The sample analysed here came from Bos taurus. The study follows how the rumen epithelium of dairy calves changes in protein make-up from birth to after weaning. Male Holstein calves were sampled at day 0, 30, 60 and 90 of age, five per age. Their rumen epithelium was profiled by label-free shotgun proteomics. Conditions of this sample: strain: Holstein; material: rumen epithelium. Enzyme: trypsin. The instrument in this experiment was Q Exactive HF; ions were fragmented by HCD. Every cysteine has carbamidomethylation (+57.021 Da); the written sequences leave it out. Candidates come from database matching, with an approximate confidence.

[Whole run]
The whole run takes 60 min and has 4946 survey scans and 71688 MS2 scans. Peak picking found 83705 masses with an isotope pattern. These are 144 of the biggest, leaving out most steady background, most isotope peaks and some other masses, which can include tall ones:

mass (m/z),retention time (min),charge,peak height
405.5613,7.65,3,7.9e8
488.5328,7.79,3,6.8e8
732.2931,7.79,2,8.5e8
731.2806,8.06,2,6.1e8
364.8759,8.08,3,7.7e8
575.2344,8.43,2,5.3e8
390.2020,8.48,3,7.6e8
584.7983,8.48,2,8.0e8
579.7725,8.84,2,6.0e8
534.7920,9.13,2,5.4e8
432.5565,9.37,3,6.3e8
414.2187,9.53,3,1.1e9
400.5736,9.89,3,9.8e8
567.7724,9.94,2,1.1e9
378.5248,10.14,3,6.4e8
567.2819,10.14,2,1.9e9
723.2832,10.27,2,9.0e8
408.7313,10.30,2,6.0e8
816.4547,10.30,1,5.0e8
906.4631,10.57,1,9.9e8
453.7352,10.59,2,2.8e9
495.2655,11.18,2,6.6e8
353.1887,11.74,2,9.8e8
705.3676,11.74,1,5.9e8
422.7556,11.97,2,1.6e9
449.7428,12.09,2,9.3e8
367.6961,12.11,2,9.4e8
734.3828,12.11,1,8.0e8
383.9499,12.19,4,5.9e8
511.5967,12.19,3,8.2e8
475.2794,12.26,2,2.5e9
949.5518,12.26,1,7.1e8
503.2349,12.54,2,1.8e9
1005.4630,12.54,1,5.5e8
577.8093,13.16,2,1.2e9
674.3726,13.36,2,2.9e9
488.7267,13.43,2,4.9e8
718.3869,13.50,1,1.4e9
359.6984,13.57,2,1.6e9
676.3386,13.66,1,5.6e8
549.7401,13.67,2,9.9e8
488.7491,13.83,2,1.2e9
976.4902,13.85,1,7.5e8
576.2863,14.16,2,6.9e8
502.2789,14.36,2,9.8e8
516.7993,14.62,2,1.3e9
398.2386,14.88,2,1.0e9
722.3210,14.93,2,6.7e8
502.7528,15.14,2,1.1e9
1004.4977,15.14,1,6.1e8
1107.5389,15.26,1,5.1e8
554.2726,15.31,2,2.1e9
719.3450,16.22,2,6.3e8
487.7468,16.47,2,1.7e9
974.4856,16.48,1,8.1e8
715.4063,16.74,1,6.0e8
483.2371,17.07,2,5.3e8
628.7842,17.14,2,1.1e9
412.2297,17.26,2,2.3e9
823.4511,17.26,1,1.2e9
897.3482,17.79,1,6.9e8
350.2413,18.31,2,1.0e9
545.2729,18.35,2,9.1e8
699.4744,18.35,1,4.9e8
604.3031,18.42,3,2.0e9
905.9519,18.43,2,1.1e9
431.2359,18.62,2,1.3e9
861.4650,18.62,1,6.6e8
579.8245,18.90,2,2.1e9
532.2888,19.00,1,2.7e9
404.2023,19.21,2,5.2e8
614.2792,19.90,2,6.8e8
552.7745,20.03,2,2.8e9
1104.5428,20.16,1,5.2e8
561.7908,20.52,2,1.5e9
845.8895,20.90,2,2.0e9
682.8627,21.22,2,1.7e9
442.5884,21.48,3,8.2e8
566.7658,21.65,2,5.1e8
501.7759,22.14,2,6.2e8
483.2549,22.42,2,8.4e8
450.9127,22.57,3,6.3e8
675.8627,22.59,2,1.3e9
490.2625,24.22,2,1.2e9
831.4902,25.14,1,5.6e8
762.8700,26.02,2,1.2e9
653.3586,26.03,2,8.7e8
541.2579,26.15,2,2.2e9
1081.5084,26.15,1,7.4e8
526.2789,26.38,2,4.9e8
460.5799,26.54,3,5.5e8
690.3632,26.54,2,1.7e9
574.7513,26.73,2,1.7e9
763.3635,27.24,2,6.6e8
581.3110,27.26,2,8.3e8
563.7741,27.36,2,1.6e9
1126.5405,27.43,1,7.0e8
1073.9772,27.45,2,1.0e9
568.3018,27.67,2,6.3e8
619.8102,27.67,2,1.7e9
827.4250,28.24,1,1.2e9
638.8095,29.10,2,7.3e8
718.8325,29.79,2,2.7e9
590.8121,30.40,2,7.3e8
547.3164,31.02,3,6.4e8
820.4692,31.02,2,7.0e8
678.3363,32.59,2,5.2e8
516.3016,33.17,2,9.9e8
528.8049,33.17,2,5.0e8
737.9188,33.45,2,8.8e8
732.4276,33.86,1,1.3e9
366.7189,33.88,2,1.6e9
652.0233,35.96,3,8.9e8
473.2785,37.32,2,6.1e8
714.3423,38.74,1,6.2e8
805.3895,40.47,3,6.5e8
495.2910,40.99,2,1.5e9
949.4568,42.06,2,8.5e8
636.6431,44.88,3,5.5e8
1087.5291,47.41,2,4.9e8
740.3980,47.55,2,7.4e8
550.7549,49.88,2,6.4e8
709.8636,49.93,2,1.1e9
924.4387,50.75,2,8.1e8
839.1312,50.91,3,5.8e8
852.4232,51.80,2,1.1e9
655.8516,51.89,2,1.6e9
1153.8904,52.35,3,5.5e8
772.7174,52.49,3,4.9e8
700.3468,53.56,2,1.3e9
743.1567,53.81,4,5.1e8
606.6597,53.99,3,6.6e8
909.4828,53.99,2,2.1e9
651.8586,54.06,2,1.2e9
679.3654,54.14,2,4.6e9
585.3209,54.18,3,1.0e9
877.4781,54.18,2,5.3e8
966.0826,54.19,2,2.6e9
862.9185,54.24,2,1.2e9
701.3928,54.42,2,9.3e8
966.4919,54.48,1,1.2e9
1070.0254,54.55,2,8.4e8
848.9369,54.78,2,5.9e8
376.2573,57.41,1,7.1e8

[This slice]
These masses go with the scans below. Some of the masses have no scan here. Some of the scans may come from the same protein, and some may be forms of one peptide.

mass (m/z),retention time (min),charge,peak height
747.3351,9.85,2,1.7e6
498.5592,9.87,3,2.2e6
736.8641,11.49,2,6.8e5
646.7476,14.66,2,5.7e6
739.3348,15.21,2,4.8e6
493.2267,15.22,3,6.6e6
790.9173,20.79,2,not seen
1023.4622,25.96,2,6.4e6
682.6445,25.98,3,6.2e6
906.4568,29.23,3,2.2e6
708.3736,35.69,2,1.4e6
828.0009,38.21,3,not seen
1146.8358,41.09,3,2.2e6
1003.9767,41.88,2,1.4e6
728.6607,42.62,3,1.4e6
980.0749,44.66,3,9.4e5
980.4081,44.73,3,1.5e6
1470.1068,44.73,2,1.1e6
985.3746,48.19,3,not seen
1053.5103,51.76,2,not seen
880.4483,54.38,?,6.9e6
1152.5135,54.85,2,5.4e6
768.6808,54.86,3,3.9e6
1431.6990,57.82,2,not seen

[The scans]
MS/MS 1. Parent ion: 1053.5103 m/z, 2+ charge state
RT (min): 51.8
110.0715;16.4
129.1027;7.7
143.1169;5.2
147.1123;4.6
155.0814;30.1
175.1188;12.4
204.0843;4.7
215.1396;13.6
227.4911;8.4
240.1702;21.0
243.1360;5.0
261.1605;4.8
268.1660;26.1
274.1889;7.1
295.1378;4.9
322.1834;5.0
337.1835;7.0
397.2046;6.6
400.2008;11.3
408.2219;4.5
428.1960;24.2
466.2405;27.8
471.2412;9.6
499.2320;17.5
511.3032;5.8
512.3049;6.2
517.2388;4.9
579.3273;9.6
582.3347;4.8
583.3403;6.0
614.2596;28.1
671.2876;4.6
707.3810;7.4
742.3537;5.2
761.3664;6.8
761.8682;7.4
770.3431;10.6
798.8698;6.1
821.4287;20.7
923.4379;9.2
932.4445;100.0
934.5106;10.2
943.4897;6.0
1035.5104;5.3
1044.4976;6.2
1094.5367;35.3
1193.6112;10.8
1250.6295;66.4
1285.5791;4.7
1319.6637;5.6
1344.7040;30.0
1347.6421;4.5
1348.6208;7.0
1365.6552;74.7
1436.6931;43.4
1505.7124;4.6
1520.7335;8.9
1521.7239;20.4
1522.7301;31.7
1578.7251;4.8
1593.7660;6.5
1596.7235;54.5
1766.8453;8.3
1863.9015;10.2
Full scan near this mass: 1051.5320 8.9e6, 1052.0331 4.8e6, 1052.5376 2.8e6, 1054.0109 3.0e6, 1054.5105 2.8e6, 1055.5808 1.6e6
Candidate: EIPGICAN(deam)GVCINQIGSFR
How sure: 99%
Next best: nothing close
From: Fibrillin-2 (FBN2, F1MTZ4)
Fragment matches:
  175.1188 y1
  322.1834 y2
  466.2405 y4
  579.3273 y5
  707.3810 y6
  821.4287 y7
  934.5106 y8
  1094.5367 y9
  1193.6112 y10
  1250.6295 y11
  1365.6552 y12
  1436.6931 y13
  1596.7235 y14
  798.8698 y14++
  1766.8453 y16
  1863.9015 y17
  932.4445 y17++
  243.1360 b2
  397.2046 b4
  1285.5791 b12
  1347.6421 y12-H2O
  1348.6208 y12-NH3
  1578.7251 y14-H2O
  923.4379 y17-H2O++
  215.1396 a2
  1044.4976 parent-H2O++
  155.0814 PG internal
  268.1660 IPG internal
  428.1960 PGIC internal
  499.2320 PGICA internal
  614.2596 PGICAN(deam) internal

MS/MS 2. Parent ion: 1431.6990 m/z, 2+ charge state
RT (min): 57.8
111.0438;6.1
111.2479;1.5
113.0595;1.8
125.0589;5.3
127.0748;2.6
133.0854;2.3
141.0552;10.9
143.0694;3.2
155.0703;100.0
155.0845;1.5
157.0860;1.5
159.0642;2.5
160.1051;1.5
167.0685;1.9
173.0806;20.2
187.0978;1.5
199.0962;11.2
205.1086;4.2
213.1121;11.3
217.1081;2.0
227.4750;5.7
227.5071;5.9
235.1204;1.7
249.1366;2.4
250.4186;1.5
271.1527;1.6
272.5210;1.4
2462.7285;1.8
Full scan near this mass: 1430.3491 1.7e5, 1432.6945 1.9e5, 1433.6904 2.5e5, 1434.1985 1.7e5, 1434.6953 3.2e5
Candidate: unassigned

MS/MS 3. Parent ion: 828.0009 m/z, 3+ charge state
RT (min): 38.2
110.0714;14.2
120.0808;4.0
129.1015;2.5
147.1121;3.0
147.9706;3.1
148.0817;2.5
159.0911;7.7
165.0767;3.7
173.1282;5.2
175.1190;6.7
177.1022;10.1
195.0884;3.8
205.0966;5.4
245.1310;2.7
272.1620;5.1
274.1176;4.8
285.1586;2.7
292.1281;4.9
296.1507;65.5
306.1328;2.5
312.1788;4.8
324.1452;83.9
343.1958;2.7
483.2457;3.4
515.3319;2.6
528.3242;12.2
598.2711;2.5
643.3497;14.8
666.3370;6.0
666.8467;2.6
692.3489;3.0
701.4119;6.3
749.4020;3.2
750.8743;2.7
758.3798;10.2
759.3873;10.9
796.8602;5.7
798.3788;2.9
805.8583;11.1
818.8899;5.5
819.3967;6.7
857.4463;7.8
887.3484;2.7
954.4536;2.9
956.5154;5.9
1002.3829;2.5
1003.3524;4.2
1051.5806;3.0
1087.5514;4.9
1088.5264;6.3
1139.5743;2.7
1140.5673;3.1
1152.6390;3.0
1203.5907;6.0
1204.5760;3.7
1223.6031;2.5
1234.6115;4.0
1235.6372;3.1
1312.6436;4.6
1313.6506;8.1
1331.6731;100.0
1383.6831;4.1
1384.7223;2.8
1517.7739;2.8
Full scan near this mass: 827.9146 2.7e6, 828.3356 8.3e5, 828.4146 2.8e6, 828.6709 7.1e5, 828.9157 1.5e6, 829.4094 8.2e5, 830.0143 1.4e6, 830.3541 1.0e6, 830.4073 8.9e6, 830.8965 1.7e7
Candidate: GFSLDATGLN(deam)CEDVDECDGNHR
How sure: 55%
Next best: GFSLDATGLNCEDVDECDGNHR selected as M+1 (prob. 15%)
From: Fibrillin-2 (FBN2, F1MTZ4), if the peptide is right
Fragment matches (first sequence):
  175.1190 y1
  312.1788 y2
  483.2457 y4
  598.2711 y5
  887.3484 y7
  1002.3829 y8
  205.0966 b2
  292.1281 b3
  148.0817 y2-NH3++
  274.1176 b3-H2O
  177.1022 a2
  110.0714 H immonium
  120.0808 F immonium

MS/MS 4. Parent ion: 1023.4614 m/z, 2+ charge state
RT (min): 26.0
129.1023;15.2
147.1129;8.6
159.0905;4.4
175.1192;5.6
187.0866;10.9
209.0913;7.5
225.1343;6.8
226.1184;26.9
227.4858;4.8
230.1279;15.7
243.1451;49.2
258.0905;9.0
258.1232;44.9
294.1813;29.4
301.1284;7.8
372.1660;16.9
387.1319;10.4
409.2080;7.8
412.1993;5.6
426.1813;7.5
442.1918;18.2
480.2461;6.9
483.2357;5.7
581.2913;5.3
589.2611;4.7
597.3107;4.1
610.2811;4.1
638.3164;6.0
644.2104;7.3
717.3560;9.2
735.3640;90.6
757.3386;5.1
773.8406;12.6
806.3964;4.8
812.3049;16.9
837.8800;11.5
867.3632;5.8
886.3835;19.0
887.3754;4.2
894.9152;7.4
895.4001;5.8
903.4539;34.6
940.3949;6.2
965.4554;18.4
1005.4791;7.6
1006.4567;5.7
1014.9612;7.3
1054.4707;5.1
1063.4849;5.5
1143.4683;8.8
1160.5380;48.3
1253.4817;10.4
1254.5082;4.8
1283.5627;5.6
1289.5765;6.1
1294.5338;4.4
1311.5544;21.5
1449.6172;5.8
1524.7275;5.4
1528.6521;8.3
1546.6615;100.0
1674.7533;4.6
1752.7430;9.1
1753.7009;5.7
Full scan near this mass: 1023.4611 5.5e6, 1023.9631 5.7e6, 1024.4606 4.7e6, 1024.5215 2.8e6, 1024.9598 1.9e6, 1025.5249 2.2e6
Candidate: AWNKPCEPCPAPGTADFK
How sure: 99%
Next best: nothing close
From: Fibrillin-2 (FBN2, F1MTZ4)
Fragment matches:
  147.1129 y1
  294.1813 y2
  409.2080 y3
  480.2461 y4
  581.2913 y5
  638.3164 y6
  735.3640 y7
  806.3964 y8
  903.4539 y9
  1063.4849 y10
  1160.5380 y11
  1289.5765 y12
  1449.6172 y13
  1546.6615 y14
  773.8406 y14++
  1674.7533 y15
  837.8800 y15++
  894.9152 y16++
  258.1232 b2
  372.1660 b3
  597.3107 b5
  757.3386 b6
  886.3835 b7
  1143.4683 b9
  1311.5544 b11
  1752.7430 b16
  129.1023 y1-H2O
  717.3560 y7-H2O
  1528.6521 y14-H2O
  483.2357 b4-NH3
  1294.5338 b11-NH3
  230.1279 a2
  1283.5627 a11
  1014.9612 parent-NH3++
  226.1184 APG internal
  243.1451 NK internal
  258.0905 PC internal
  301.1284 WN internal
  387.1319 PCE internal
  426.1813 PCPA internal
  442.1918 PGTAD internal
  589.2611 PGTADF internal
  644.2104 PCEPC internal
  159.0905 W immonium

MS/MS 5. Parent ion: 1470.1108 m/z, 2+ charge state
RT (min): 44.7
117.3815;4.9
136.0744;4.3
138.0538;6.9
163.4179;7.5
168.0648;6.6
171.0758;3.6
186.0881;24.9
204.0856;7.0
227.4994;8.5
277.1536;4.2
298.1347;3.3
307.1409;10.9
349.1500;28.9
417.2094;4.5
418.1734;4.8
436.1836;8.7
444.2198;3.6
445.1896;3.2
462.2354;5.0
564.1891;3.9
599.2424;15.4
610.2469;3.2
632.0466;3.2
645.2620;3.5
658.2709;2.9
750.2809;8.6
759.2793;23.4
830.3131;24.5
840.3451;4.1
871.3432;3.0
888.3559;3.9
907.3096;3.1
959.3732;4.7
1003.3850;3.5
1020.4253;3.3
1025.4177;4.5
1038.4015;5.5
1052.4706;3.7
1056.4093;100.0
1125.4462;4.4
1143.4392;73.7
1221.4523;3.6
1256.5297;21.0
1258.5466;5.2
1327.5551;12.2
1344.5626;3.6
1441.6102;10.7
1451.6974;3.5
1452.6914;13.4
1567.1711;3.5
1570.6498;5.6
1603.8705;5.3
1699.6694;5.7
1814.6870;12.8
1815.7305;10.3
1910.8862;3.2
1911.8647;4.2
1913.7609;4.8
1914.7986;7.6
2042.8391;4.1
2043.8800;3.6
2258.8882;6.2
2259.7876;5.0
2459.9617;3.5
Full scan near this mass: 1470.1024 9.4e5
Candidate: GQYLSMDTEVDEENALSPEACYECK selected as M+1
How sure: 99%
Next best: nothing close
From: Fibrillin-2 (FBN2, F1MTZ4)
Fragment matches:
  307.1409 y2
  436.1836 y3
  599.2424 y4
  759.2793 y5
  830.3131 y6
  959.3732 y7
  1056.4093 y8
  1143.4392 y9
  1256.5297 y10
  1327.5551 y11
  1441.6102 y12
  1570.6498 y13
  1699.6694 y14
  1814.6870 y15
  1913.7609 y16
  2042.8391 y17
  2258.8882 y19
  186.0881 b2
  349.1500 b3
  462.2354 b4
  1025.4177 b9
  418.1734 y3-H2O
  1038.4015 y8-H2O
  1125.4462 y9-H2O
  2459.9617 y21-NH3
  444.2198 b4-H2O
  277.1536 YL internal
  445.1896 DTEV internal
  136.0744 Y immonium

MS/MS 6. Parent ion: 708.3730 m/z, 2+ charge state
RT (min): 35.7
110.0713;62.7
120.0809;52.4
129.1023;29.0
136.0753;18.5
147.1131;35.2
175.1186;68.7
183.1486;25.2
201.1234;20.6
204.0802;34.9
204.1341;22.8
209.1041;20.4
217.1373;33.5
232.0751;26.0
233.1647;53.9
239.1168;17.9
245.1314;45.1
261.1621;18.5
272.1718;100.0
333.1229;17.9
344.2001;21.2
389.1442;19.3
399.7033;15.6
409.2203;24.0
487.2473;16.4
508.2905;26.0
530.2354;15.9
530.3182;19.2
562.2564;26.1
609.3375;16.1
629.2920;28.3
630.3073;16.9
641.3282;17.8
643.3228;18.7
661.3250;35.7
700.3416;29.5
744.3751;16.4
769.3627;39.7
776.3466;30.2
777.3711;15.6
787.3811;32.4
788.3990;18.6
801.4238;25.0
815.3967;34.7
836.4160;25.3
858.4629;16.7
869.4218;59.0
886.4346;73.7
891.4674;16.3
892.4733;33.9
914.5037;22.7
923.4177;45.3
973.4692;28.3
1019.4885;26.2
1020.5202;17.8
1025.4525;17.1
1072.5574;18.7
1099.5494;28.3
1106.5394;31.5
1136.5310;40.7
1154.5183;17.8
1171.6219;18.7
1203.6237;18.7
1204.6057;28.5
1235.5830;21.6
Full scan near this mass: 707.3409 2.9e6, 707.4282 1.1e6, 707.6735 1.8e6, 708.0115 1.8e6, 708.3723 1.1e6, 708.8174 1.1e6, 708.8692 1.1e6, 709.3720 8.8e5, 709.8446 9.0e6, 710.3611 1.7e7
Candidate: MLVVHDGFEGLAK
How sure: 90%
Next best: nothing close
From: ATP-dependent 6-phosphofructokinase, muscle type (PFKM, Q0IIG5)
Fragment matches:
  147.1131 y1
  836.4160 y8
  973.4692 y9
  487.2473 y9++
  1072.5574 y10
  1171.6219 y11
  245.1314 b2
  344.2001 b3
  129.1023 y1-H2O
  201.1234 y2-NH3
  217.1373 a2
  110.0713 H immonium
  120.0809 F immonium

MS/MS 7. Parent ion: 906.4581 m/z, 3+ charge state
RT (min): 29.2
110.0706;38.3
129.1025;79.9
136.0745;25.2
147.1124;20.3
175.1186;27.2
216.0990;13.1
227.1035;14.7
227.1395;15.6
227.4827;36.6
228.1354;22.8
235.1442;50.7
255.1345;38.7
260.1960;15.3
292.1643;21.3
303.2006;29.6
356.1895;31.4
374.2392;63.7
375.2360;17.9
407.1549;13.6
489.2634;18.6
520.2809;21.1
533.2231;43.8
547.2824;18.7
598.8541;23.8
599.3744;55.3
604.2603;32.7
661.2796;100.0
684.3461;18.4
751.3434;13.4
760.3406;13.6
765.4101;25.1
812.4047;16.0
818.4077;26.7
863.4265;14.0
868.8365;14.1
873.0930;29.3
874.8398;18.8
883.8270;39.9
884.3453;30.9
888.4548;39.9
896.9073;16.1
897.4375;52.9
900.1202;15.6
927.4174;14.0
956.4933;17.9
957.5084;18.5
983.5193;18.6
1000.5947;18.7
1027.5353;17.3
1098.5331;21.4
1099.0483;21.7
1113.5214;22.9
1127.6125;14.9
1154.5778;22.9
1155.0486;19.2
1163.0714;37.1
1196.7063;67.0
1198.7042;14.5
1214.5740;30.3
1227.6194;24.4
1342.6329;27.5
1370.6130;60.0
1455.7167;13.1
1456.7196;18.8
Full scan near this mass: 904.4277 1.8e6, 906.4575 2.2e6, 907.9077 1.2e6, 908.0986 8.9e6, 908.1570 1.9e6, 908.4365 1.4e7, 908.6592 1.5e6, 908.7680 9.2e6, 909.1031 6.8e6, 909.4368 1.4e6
Candidate: VYKEDDTATEETHPVSWKPEIIK selected as M+2
How sure: 90%
Next best: nothing close
From: Pleiotropic regulator 1 (PLRG1, Q2KID6)
Fragment matches:
  147.1124 y1
  260.1960 y2
  599.3744 y5
  1000.5947 y8
  1196.7063 y10
  598.8541 y10++
  983.5193 y17++
  1098.5331 y19++
  1163.0714 y20++
  818.4077 y21+++
  520.2809 b4
  760.3406 b13++
  129.1025 y1-H2O
  888.4548 y15-H2O++
  235.1442 a2
  900.1202 parent-NH3+++
  110.0706 H immonium
  136.0745 Y immonium

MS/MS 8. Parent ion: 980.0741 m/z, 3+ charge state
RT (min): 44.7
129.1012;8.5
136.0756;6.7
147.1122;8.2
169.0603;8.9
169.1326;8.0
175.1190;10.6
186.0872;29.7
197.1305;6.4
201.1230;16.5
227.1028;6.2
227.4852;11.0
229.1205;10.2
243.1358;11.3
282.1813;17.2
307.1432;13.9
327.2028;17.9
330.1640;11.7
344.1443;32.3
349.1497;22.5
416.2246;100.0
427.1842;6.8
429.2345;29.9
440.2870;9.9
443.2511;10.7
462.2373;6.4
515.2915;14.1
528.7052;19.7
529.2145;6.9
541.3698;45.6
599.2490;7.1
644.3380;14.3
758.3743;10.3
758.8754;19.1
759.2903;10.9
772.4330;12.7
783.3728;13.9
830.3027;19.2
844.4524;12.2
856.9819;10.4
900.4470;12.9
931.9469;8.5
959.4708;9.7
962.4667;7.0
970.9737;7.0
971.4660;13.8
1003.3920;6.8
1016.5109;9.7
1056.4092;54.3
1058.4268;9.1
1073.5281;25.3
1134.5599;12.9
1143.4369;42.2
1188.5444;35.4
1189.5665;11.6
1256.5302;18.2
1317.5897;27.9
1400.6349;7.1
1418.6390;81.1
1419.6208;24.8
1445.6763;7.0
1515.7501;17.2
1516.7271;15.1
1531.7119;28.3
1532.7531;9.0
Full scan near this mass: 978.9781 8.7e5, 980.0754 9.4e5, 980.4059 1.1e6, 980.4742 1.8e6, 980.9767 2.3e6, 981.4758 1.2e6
Candidate: GQYLSMDTEVDEENALSPEACYECK
How sure: 90%
Next best: nothing close
From: Fibrillin-2 (FBN2, F1MTZ4)
Fragment matches:
  147.1122 y1
  307.1432 y2
  599.2490 y4
  759.2903 y5
  830.3027 y6
  1056.4092 y8
  528.7052 y8++
  1143.4369 y9
  1256.5302 y10
  186.0872 b2
  349.1497 b3
  462.2373 b4
  129.1012 y1-H2O
  169.0603 b2-NH3
  330.1640 TEV internal
  344.1443 EVD internal
  136.0756 Y immonium
Probably mixed in: VSLEITEDGGDSIEVPGSR/2 at m/z 980.47, with y1 175.1190, y4 416.2246, b4 429.2345, y5 515.2915, y6 644.3380, y8 844.4524, y12 1188.5444, y13 1317.5897, y14 1418.6390, y15 1531.7119

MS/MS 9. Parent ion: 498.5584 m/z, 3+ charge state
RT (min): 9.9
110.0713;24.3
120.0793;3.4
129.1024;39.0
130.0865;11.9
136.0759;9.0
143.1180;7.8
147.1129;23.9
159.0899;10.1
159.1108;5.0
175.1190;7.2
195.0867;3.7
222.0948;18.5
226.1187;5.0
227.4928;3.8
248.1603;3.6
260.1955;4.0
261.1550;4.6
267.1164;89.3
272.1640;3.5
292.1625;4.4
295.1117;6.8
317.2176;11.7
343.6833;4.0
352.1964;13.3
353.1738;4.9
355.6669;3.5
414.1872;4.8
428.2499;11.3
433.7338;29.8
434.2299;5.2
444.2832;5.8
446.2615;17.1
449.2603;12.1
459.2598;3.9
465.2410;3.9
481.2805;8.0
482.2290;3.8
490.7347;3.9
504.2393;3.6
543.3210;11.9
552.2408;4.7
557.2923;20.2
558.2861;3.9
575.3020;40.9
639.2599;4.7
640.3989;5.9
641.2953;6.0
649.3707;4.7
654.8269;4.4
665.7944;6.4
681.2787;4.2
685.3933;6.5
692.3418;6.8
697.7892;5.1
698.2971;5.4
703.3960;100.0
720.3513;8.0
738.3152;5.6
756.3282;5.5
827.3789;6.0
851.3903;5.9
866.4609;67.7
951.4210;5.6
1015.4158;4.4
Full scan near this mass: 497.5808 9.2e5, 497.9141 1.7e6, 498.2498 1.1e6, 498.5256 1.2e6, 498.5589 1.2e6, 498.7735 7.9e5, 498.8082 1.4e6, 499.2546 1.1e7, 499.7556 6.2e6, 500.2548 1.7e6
Candidate: VGQGHCVSGM(ox)GFNK
How sure: 99%
Next best: nothing close
From: Fibrillin-2 (FBN2, F1MTZ4)
Fragment matches:
  147.1129 y1
  261.1550 y2
  465.2410 y4
  756.3282 y7
  1015.4158 y9
  697.7892 y13++
  639.2599 b6
  130.0865 y1-NH3
  738.3152 y7-H2O
  951.4210 y9-CH4SO
  665.7944 y13-CH4SO++
  129.1024 a2
  110.0713 H immonium
  120.0793 F immonium
  698.2971 y13++ isotope

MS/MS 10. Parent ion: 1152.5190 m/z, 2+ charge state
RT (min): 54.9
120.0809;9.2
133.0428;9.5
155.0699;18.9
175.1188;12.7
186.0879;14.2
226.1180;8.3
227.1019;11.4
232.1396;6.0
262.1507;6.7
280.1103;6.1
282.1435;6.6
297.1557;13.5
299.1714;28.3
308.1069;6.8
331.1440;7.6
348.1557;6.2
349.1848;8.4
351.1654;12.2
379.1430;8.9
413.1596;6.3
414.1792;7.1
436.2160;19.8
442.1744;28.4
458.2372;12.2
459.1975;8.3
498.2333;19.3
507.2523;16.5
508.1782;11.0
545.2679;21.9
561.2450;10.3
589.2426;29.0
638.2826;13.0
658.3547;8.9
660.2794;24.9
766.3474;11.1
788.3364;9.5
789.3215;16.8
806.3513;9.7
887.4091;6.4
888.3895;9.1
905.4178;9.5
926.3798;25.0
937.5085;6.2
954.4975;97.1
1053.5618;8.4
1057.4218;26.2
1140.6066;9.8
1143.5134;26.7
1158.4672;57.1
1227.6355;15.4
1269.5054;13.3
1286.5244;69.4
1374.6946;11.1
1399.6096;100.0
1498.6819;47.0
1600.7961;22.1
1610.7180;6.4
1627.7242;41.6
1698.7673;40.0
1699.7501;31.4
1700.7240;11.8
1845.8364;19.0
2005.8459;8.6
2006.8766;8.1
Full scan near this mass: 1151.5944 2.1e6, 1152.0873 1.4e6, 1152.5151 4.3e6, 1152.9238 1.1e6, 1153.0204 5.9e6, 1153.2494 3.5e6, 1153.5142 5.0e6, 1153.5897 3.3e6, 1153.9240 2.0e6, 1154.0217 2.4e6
Candidate: QGLCFAEVLQTMCQMASSSR
How sure: 99%
Next best: nothing close
From: Fibrillin-2 (FBN2, F1MTZ4)
Fragment matches:
  175.1188 y1
  262.1507 y2
  349.1848 y3
  436.2160 y4
  507.2523 y5
  766.3474 y7
  926.3798 y8
  1057.4218 y9
  1158.4672 y10
  1286.5244 y11
  1399.6096 y12
  1498.6819 y13
  1627.7242 y14
  1698.7673 y15
  1845.8364 y16
  2005.8459 y17
  186.0879 b2
  299.1714 b3
  459.1975 b4
  806.3513 b7
  905.4178 b8
  1269.5054 y11-NH3
  282.1435 b3-NH3
  442.1744 b4-NH3
  589.2426 b5-NH3
  660.2794 b6-NH3
  788.3364 b7-H2O
  789.3215 b7-NH3
  887.4091 b8-H2O
  888.3895 b8-NH3
  1143.5134 parent-H2O++
  280.1103 CF-CO internal
  308.1069 CF internal
  331.1440 GLC internal
  348.1557 FAE internal
  379.1430 CFA internal
  120.0809 F immonium
  133.0428 C(cam) immonium
Probably mixed in: AATAPLLEAVDNLSAFASNPEFSSVPAQISPEGR/3 at m/z 1152.92, with y2 232.1396, y4 458.2372, y5 545.2679, y6 658.3547, y9 954.4975, y10 1053.5618, y11 1140.6066, y12 1227.6355, y13 1374.6946, y15 1600.7961

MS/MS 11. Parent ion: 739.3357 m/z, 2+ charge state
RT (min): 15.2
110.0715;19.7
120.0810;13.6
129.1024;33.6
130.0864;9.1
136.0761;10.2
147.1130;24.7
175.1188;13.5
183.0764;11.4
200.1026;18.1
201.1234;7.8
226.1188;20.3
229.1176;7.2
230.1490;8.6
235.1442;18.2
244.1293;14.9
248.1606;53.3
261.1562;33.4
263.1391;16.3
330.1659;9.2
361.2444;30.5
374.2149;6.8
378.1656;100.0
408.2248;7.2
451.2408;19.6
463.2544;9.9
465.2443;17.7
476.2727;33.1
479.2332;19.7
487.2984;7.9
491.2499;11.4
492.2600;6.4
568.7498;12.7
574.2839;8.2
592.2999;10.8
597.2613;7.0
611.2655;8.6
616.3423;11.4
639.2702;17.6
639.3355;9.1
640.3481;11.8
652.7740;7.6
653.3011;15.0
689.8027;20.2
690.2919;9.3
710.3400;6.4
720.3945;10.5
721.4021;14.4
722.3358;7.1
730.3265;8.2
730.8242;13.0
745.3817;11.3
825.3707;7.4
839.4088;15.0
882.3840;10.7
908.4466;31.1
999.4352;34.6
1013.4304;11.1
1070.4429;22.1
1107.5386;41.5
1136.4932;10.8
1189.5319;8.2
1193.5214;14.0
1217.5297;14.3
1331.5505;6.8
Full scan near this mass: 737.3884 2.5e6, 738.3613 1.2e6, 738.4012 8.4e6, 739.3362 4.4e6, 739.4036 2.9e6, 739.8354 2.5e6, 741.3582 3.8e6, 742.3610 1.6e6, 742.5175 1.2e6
Relative to scan 9, the neutral mass is about 16.00 Da lighter. Recurring here: that scan's b6, y1, y2 and y4. Moved by the same mass, divided by the ion's charge: that scan's y9 to 999.4352, y13++ to 689.8027.
Candidate: VGQGHCVSGMGFNK
How sure: 99%
Next best: nothing close
From: Fibrillin-2 (FBN2, F1MTZ4)
Fragment matches:
  147.1130 y1
  261.1562 y2
  408.2248 y3
  465.2443 y4
  653.3011 y6
  839.4088 y8
  999.4352 y9
  1136.4932 y10
  568.7498 y10++
  1193.5214 y11
  597.2613 y11++
  689.8027 y13++
  479.2332 b5
  639.2702 b6
  825.3707 b8
  882.3840 b9
  1013.4304 b10
  1070.4429 b11
  1217.5297 b12
  1331.5505 b13
  130.0864 y1-NH3
  244.1293 y2-NH3
  722.3358 y7-H2O
  652.7740 y12-NH3++
  129.1024 a2
  451.2408 a5
  730.3265 parent-H2O++
  730.8242 parent-NH3++
  110.0715 H immonium
  120.0810 F immonium

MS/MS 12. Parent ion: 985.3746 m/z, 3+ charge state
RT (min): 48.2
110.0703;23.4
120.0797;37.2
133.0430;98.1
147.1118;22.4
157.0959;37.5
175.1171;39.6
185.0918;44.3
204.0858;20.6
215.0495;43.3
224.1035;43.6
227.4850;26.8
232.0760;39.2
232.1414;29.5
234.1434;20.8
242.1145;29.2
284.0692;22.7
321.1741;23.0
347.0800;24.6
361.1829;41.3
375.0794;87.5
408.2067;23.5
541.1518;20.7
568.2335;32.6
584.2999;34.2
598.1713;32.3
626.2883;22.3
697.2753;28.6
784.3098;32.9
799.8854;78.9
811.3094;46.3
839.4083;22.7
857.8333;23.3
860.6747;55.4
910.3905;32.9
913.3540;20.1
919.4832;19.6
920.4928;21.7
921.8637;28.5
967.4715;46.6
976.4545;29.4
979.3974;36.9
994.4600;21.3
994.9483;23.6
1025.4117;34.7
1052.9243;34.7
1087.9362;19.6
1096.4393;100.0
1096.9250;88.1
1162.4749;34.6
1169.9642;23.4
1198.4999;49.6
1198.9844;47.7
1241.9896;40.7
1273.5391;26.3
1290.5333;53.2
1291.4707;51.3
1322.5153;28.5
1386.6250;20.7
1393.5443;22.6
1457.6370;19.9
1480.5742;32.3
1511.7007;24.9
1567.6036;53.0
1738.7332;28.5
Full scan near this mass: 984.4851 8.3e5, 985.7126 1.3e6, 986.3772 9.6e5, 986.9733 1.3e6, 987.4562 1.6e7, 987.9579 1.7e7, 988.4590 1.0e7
Candidate: not identified

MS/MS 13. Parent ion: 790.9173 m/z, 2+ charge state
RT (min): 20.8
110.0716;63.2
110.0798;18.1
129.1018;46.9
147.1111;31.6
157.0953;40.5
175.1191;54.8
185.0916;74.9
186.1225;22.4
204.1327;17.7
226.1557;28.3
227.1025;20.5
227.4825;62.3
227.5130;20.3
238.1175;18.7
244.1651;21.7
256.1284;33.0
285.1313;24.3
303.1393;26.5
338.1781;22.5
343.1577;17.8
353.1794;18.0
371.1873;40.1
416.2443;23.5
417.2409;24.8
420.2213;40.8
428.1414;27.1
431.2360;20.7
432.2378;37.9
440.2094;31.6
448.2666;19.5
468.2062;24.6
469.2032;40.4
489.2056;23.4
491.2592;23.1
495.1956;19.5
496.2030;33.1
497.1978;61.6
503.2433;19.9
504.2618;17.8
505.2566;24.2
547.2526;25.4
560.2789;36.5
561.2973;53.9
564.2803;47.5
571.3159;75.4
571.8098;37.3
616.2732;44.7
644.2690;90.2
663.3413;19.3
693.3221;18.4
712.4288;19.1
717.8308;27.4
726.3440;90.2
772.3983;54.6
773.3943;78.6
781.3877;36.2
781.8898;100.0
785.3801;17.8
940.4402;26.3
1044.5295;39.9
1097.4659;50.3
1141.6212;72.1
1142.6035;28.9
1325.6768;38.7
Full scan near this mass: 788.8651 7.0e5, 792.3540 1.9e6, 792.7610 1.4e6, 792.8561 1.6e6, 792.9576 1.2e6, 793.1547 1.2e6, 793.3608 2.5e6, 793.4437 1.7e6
Candidate: SPAPSPGTSSPQLQVK
How sure: 90%
Next best: nothing close
From: MICAL-like protein 1 (MICALL1, E1BBG2)
Fragment matches:
  147.1111 y1
  712.4288 y6
  1141.6212 y11
  571.3159 y11++
  1325.6768 y13
  663.3413 y13++
  185.0916 b2
  256.1284 b3
  353.1794 b4
  440.2094 b5
  129.1018 y1-H2O
  238.1175 b3-H2O
  157.0953 a2

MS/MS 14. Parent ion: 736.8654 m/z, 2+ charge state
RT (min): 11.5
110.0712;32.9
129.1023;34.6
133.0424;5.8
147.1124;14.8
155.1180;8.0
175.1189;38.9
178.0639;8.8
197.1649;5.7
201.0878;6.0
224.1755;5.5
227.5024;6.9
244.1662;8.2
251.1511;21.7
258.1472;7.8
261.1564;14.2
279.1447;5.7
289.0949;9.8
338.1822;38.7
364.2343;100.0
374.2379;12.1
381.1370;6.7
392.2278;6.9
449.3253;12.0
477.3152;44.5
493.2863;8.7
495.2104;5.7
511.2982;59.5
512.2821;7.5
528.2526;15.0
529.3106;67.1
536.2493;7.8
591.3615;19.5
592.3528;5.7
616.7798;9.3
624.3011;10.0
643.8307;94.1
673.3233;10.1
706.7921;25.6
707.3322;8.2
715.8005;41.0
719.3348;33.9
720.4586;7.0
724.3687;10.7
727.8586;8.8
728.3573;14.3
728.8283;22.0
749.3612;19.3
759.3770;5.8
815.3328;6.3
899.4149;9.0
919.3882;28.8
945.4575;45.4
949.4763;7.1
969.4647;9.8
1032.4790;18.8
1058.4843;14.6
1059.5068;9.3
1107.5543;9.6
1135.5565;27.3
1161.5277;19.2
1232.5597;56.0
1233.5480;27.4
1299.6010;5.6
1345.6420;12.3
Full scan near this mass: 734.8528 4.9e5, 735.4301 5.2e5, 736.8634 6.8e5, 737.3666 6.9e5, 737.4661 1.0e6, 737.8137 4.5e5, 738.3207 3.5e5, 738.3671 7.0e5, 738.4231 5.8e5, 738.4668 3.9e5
Candidate: ADANRPVPAGGEYR
How sure: 90%
Next best: nothing close
From: Pleiotropic regulator 1 (PLRG1, Q2KID6)
Fragment matches:
  175.1189 y1
  338.1822 y2
  749.3612 y7
  643.8307 y12++
  528.2526 b5
  724.3687 b7
  949.4763 b10
  1135.5565 b12
  1107.5543 a12
  727.8586 parent-H2O++
  728.3573 parent-NH3++

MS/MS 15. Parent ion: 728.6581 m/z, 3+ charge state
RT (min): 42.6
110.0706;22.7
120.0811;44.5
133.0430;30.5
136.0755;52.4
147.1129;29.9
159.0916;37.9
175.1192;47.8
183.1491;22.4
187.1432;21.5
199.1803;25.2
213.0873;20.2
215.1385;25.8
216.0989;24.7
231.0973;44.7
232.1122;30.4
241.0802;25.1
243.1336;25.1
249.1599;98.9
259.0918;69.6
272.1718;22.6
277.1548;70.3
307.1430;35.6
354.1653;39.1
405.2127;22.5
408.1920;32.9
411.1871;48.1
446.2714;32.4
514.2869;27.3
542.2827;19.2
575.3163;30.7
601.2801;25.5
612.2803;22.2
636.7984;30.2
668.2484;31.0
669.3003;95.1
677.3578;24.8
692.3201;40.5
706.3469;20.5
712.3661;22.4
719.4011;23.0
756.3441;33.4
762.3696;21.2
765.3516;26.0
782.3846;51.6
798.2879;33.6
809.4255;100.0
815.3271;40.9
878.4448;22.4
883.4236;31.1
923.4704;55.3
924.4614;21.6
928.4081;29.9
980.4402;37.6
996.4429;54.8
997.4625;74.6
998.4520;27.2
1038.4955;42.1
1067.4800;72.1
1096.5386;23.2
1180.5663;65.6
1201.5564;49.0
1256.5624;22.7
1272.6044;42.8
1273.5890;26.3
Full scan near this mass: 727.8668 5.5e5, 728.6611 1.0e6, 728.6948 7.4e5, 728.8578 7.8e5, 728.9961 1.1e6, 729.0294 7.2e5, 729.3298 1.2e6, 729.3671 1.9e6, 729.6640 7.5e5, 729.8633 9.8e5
Candidate: QHNCQFLCVNTLGGFTCK
How sure: 90%
Next best: nothing close
From: Fibrillin-2 (FBN2, F1MTZ4)
Fragment matches:
  147.1129 y1
  307.1430 y2
  408.1920 y3
  612.2803 y5
  669.3003 y6
  782.3846 y7
  883.4236 y8
  997.4625 y9
  1096.5386 y10
  1256.5624 y11
  668.2484 b5
  815.3271 b6
  928.4081 b7
  765.3516 y7-NH3
  980.4402 y9-NH3
  798.2879 b6-NH3
  110.0706 H immonium
  120.0811 F immonium
  133.0430 C(cam) immonium
Probably mixed in: EELGLIEQAYDNPHEALSR/3 at m/z 728.69, with y1 175.1192, b2 259.0918, y4 446.2714, b5 542.2827, y5 575.3163, y7 809.4255, y8 923.4704, y9 1038.4955, y10 1201.5564

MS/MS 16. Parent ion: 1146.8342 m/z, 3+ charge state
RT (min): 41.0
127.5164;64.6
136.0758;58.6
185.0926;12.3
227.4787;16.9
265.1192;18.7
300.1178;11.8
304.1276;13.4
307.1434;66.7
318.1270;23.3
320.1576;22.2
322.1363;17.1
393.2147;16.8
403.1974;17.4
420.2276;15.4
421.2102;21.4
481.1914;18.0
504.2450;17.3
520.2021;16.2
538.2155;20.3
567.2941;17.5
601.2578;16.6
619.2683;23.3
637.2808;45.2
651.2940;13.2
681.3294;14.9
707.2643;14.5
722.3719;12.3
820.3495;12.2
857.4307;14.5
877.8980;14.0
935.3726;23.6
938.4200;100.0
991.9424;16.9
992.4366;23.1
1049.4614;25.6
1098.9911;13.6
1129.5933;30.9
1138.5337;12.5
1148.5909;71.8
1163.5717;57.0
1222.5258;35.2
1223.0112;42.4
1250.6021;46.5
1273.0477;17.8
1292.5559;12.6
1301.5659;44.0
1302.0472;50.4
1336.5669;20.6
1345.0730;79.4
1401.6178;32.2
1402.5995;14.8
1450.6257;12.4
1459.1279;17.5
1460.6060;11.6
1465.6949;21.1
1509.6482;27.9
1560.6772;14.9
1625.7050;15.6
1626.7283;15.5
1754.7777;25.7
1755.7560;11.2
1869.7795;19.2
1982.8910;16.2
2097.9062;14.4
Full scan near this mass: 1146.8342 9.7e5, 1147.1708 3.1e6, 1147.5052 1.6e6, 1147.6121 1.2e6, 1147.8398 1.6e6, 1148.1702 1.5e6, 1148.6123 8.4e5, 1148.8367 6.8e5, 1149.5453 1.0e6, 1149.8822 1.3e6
Candidate: VGYTTDISGTSCVDLDECSQSPKPCNFICK
How sure: 99%
Next best: nothing close
From: Fibrillin-2 (FBN2, F1MTZ4)
Fragment matches:
  307.1434 y2
  420.2276 y3
  567.2941 y4
  681.3294 y5
  938.4200 y7
  1163.5717 y9
  1250.6021 y10
  1465.6949 y12
  1625.7050 y13
  1754.7777 y14
  877.8980 y14++
  1869.7795 y15
  1982.8910 y16
  991.9424 y16++
  2097.9062 y17
  1049.4614 y17++
  1098.9911 y18++
  1222.5258 y20++
  1273.0477 y21++
  1301.5659 y22++
  1345.0730 y23++
  1401.6178 y24++
  1459.1279 y25++
  1509.6482 y26++
  320.1576 b3
  421.2102 b4
  637.2808 b6
  1292.5559 y22-H2O++
  1336.5669 y23-NH3++
  1450.6257 y25-NH3++
  403.1974 b4-H2O
  504.2450 b5-H2O
  619.2683 b6-H2O
  393.2147 a4
  185.0926 SP internal
  265.1192 YT internal
  300.1178 TTD-H2O internal
  318.1270 TTD internal
  481.1914 YTTD internal
  136.0758 Y immonium
  992.4366 y16++ isotope

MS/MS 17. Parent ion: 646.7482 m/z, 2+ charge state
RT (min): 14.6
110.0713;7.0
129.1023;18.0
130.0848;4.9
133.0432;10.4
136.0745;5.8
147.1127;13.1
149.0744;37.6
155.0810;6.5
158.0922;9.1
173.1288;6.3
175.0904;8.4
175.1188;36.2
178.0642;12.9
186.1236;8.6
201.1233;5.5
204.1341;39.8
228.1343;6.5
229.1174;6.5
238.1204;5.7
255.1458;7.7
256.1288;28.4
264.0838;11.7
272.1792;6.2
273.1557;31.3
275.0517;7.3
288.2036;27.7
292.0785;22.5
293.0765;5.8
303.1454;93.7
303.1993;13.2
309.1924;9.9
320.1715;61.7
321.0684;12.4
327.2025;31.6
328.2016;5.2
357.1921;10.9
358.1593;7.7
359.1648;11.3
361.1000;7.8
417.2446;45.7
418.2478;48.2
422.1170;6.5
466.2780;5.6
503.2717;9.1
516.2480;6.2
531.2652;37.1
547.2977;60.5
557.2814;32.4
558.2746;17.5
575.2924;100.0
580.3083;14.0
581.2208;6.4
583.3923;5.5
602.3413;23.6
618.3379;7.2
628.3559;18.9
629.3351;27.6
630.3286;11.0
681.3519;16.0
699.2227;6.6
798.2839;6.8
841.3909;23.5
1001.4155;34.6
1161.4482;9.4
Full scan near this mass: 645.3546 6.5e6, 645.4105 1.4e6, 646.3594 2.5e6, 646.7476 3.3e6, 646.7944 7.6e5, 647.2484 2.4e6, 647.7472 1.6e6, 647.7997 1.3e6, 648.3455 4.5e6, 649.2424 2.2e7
Candidate: MCCCTYNVGK
How sure: 99%
Next best: nothing close
From: Fibrillin-2 (FBN2, F1MTZ4)
Fragment matches:
  147.1127 y1
  204.1341 y2
  303.1993 y3
  417.2446 y4
  580.3083 y5
  681.3519 y6
  841.3909 y7
  1001.4155 y8
  1161.4482 y9
  292.0785 b2
  129.1023 y1-H2O
  130.0848 y1-NH3
  186.1236 y2-H2O
  264.0838 a2
  422.1170 CCT internal
  133.0432 C(cam) immonium
  136.0745 Y immonium

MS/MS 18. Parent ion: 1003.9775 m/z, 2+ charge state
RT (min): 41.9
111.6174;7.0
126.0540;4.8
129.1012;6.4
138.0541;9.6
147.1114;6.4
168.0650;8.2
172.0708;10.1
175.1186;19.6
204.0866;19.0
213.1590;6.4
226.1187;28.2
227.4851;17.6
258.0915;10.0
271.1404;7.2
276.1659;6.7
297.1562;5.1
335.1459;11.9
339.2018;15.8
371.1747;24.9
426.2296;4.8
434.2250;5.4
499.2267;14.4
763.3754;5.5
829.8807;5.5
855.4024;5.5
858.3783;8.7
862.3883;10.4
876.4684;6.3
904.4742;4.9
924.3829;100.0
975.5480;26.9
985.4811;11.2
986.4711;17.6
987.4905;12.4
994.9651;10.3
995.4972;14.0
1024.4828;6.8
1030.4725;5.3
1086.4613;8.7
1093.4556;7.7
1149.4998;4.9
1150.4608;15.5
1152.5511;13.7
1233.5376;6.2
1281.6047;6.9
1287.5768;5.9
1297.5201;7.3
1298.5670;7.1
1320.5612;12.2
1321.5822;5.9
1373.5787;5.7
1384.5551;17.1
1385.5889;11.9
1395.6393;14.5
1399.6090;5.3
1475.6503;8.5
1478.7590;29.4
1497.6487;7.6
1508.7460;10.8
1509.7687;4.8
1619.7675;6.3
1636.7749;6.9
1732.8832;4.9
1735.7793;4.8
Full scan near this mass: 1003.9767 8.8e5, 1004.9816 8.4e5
Candidate: CPIQLNEGASFQDLDTAK
How sure: 99%
Next best: nothing close
From: RAB7A interacting MON1-CCZ1 complex subunit 1 (RIMOC1, E1BBG4)
Fragment matches:
  147.1114 y1
  434.2250 y4
  1024.4828 y9
  1152.5511 y11
  1281.6047 y12
  1395.6393 y13
  1508.7460 y14
  1636.7749 y15
  258.0915 b2
  371.1747 b3
  499.2267 b4
  855.4024 b7
  129.1012 y1-H2O
  1619.7675 y15-NH3
  994.9651 parent-H2O++

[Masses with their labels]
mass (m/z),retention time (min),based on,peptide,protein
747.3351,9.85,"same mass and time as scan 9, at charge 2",VGQGHCVSGM(ox)GFNK,FBN2
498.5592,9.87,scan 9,VGQGHCVSGM(ox)GFNK,FBN2
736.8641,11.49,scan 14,ADANRPVPAGGEYR,PLRG1
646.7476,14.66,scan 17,MCCCTYNVGK,FBN2
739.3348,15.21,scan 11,VGQGHCVSGMGFNK,FBN2
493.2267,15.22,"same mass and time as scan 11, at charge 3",VGQGHCVSGMGFNK,FBN2
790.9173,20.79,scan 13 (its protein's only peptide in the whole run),SPAPSPGTSSPQLQVK,MICALL1 (rests on one peptide)
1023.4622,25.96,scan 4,AWNKPCEPCPAPGTADFK,FBN2
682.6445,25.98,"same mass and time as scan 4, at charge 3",AWNKPCEPCPAPGTADFK,FBN2
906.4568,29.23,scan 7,VYKEDDTATEETHPVSWKPEIIK selected as M+2,PLRG1
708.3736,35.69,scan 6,MLVVHDGFEGLAK,PFKM
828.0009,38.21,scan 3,GFSLDATGLN(deam)CEDVDECDGNHR (uncertain),"FBN2, if the peptide is right"
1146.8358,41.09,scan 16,VGYTTDISGTSCVDLDECSQSPKPCNFICK,FBN2
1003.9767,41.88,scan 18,CPIQLNEGASFQDLDTAK,RIMOC1
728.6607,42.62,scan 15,QHNCQFLCVNTLGGFTCK,FBN2
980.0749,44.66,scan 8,GQYLSMDTEVDEENALSPEACYECK,FBN2
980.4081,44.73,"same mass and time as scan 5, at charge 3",GQYLSMDTEVDEENALSPEACYECK selected as M+1,FBN2
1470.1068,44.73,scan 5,GQYLSMDTEVDEENALSPEACYECK selected as M+1,FBN2
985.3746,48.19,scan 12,not assigned,-
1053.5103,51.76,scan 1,EIPGICAN(deam)GVCINQIGSFR,FBN2
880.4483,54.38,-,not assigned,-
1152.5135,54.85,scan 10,QGLCFAEVLQTMCQMASSSR,FBN2
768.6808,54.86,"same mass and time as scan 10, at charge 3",QGLCFAEVLQTMCQMASSSR,FBN2
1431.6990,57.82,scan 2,not assigned,-

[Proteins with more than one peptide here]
- Scans 1, 4, 5, 8, 9, 10, 11, 15, 16 and 17: 8 peptides of Fibrillin-2 (FBN2, F1MTZ4). These scans cover residues 1761-1788, 1814-1832, 2383-2402, 2478-2507, 2540-2557 and 2728-2766 of its 2912 residues. Scan 3 may belong here too.
- Scans 7 and 14: 2 peptides of Pleiotropic regulator 1 (PLRG1, Q2KID6). These scans cover residues 137-150 and 487-509 of its 513 residues.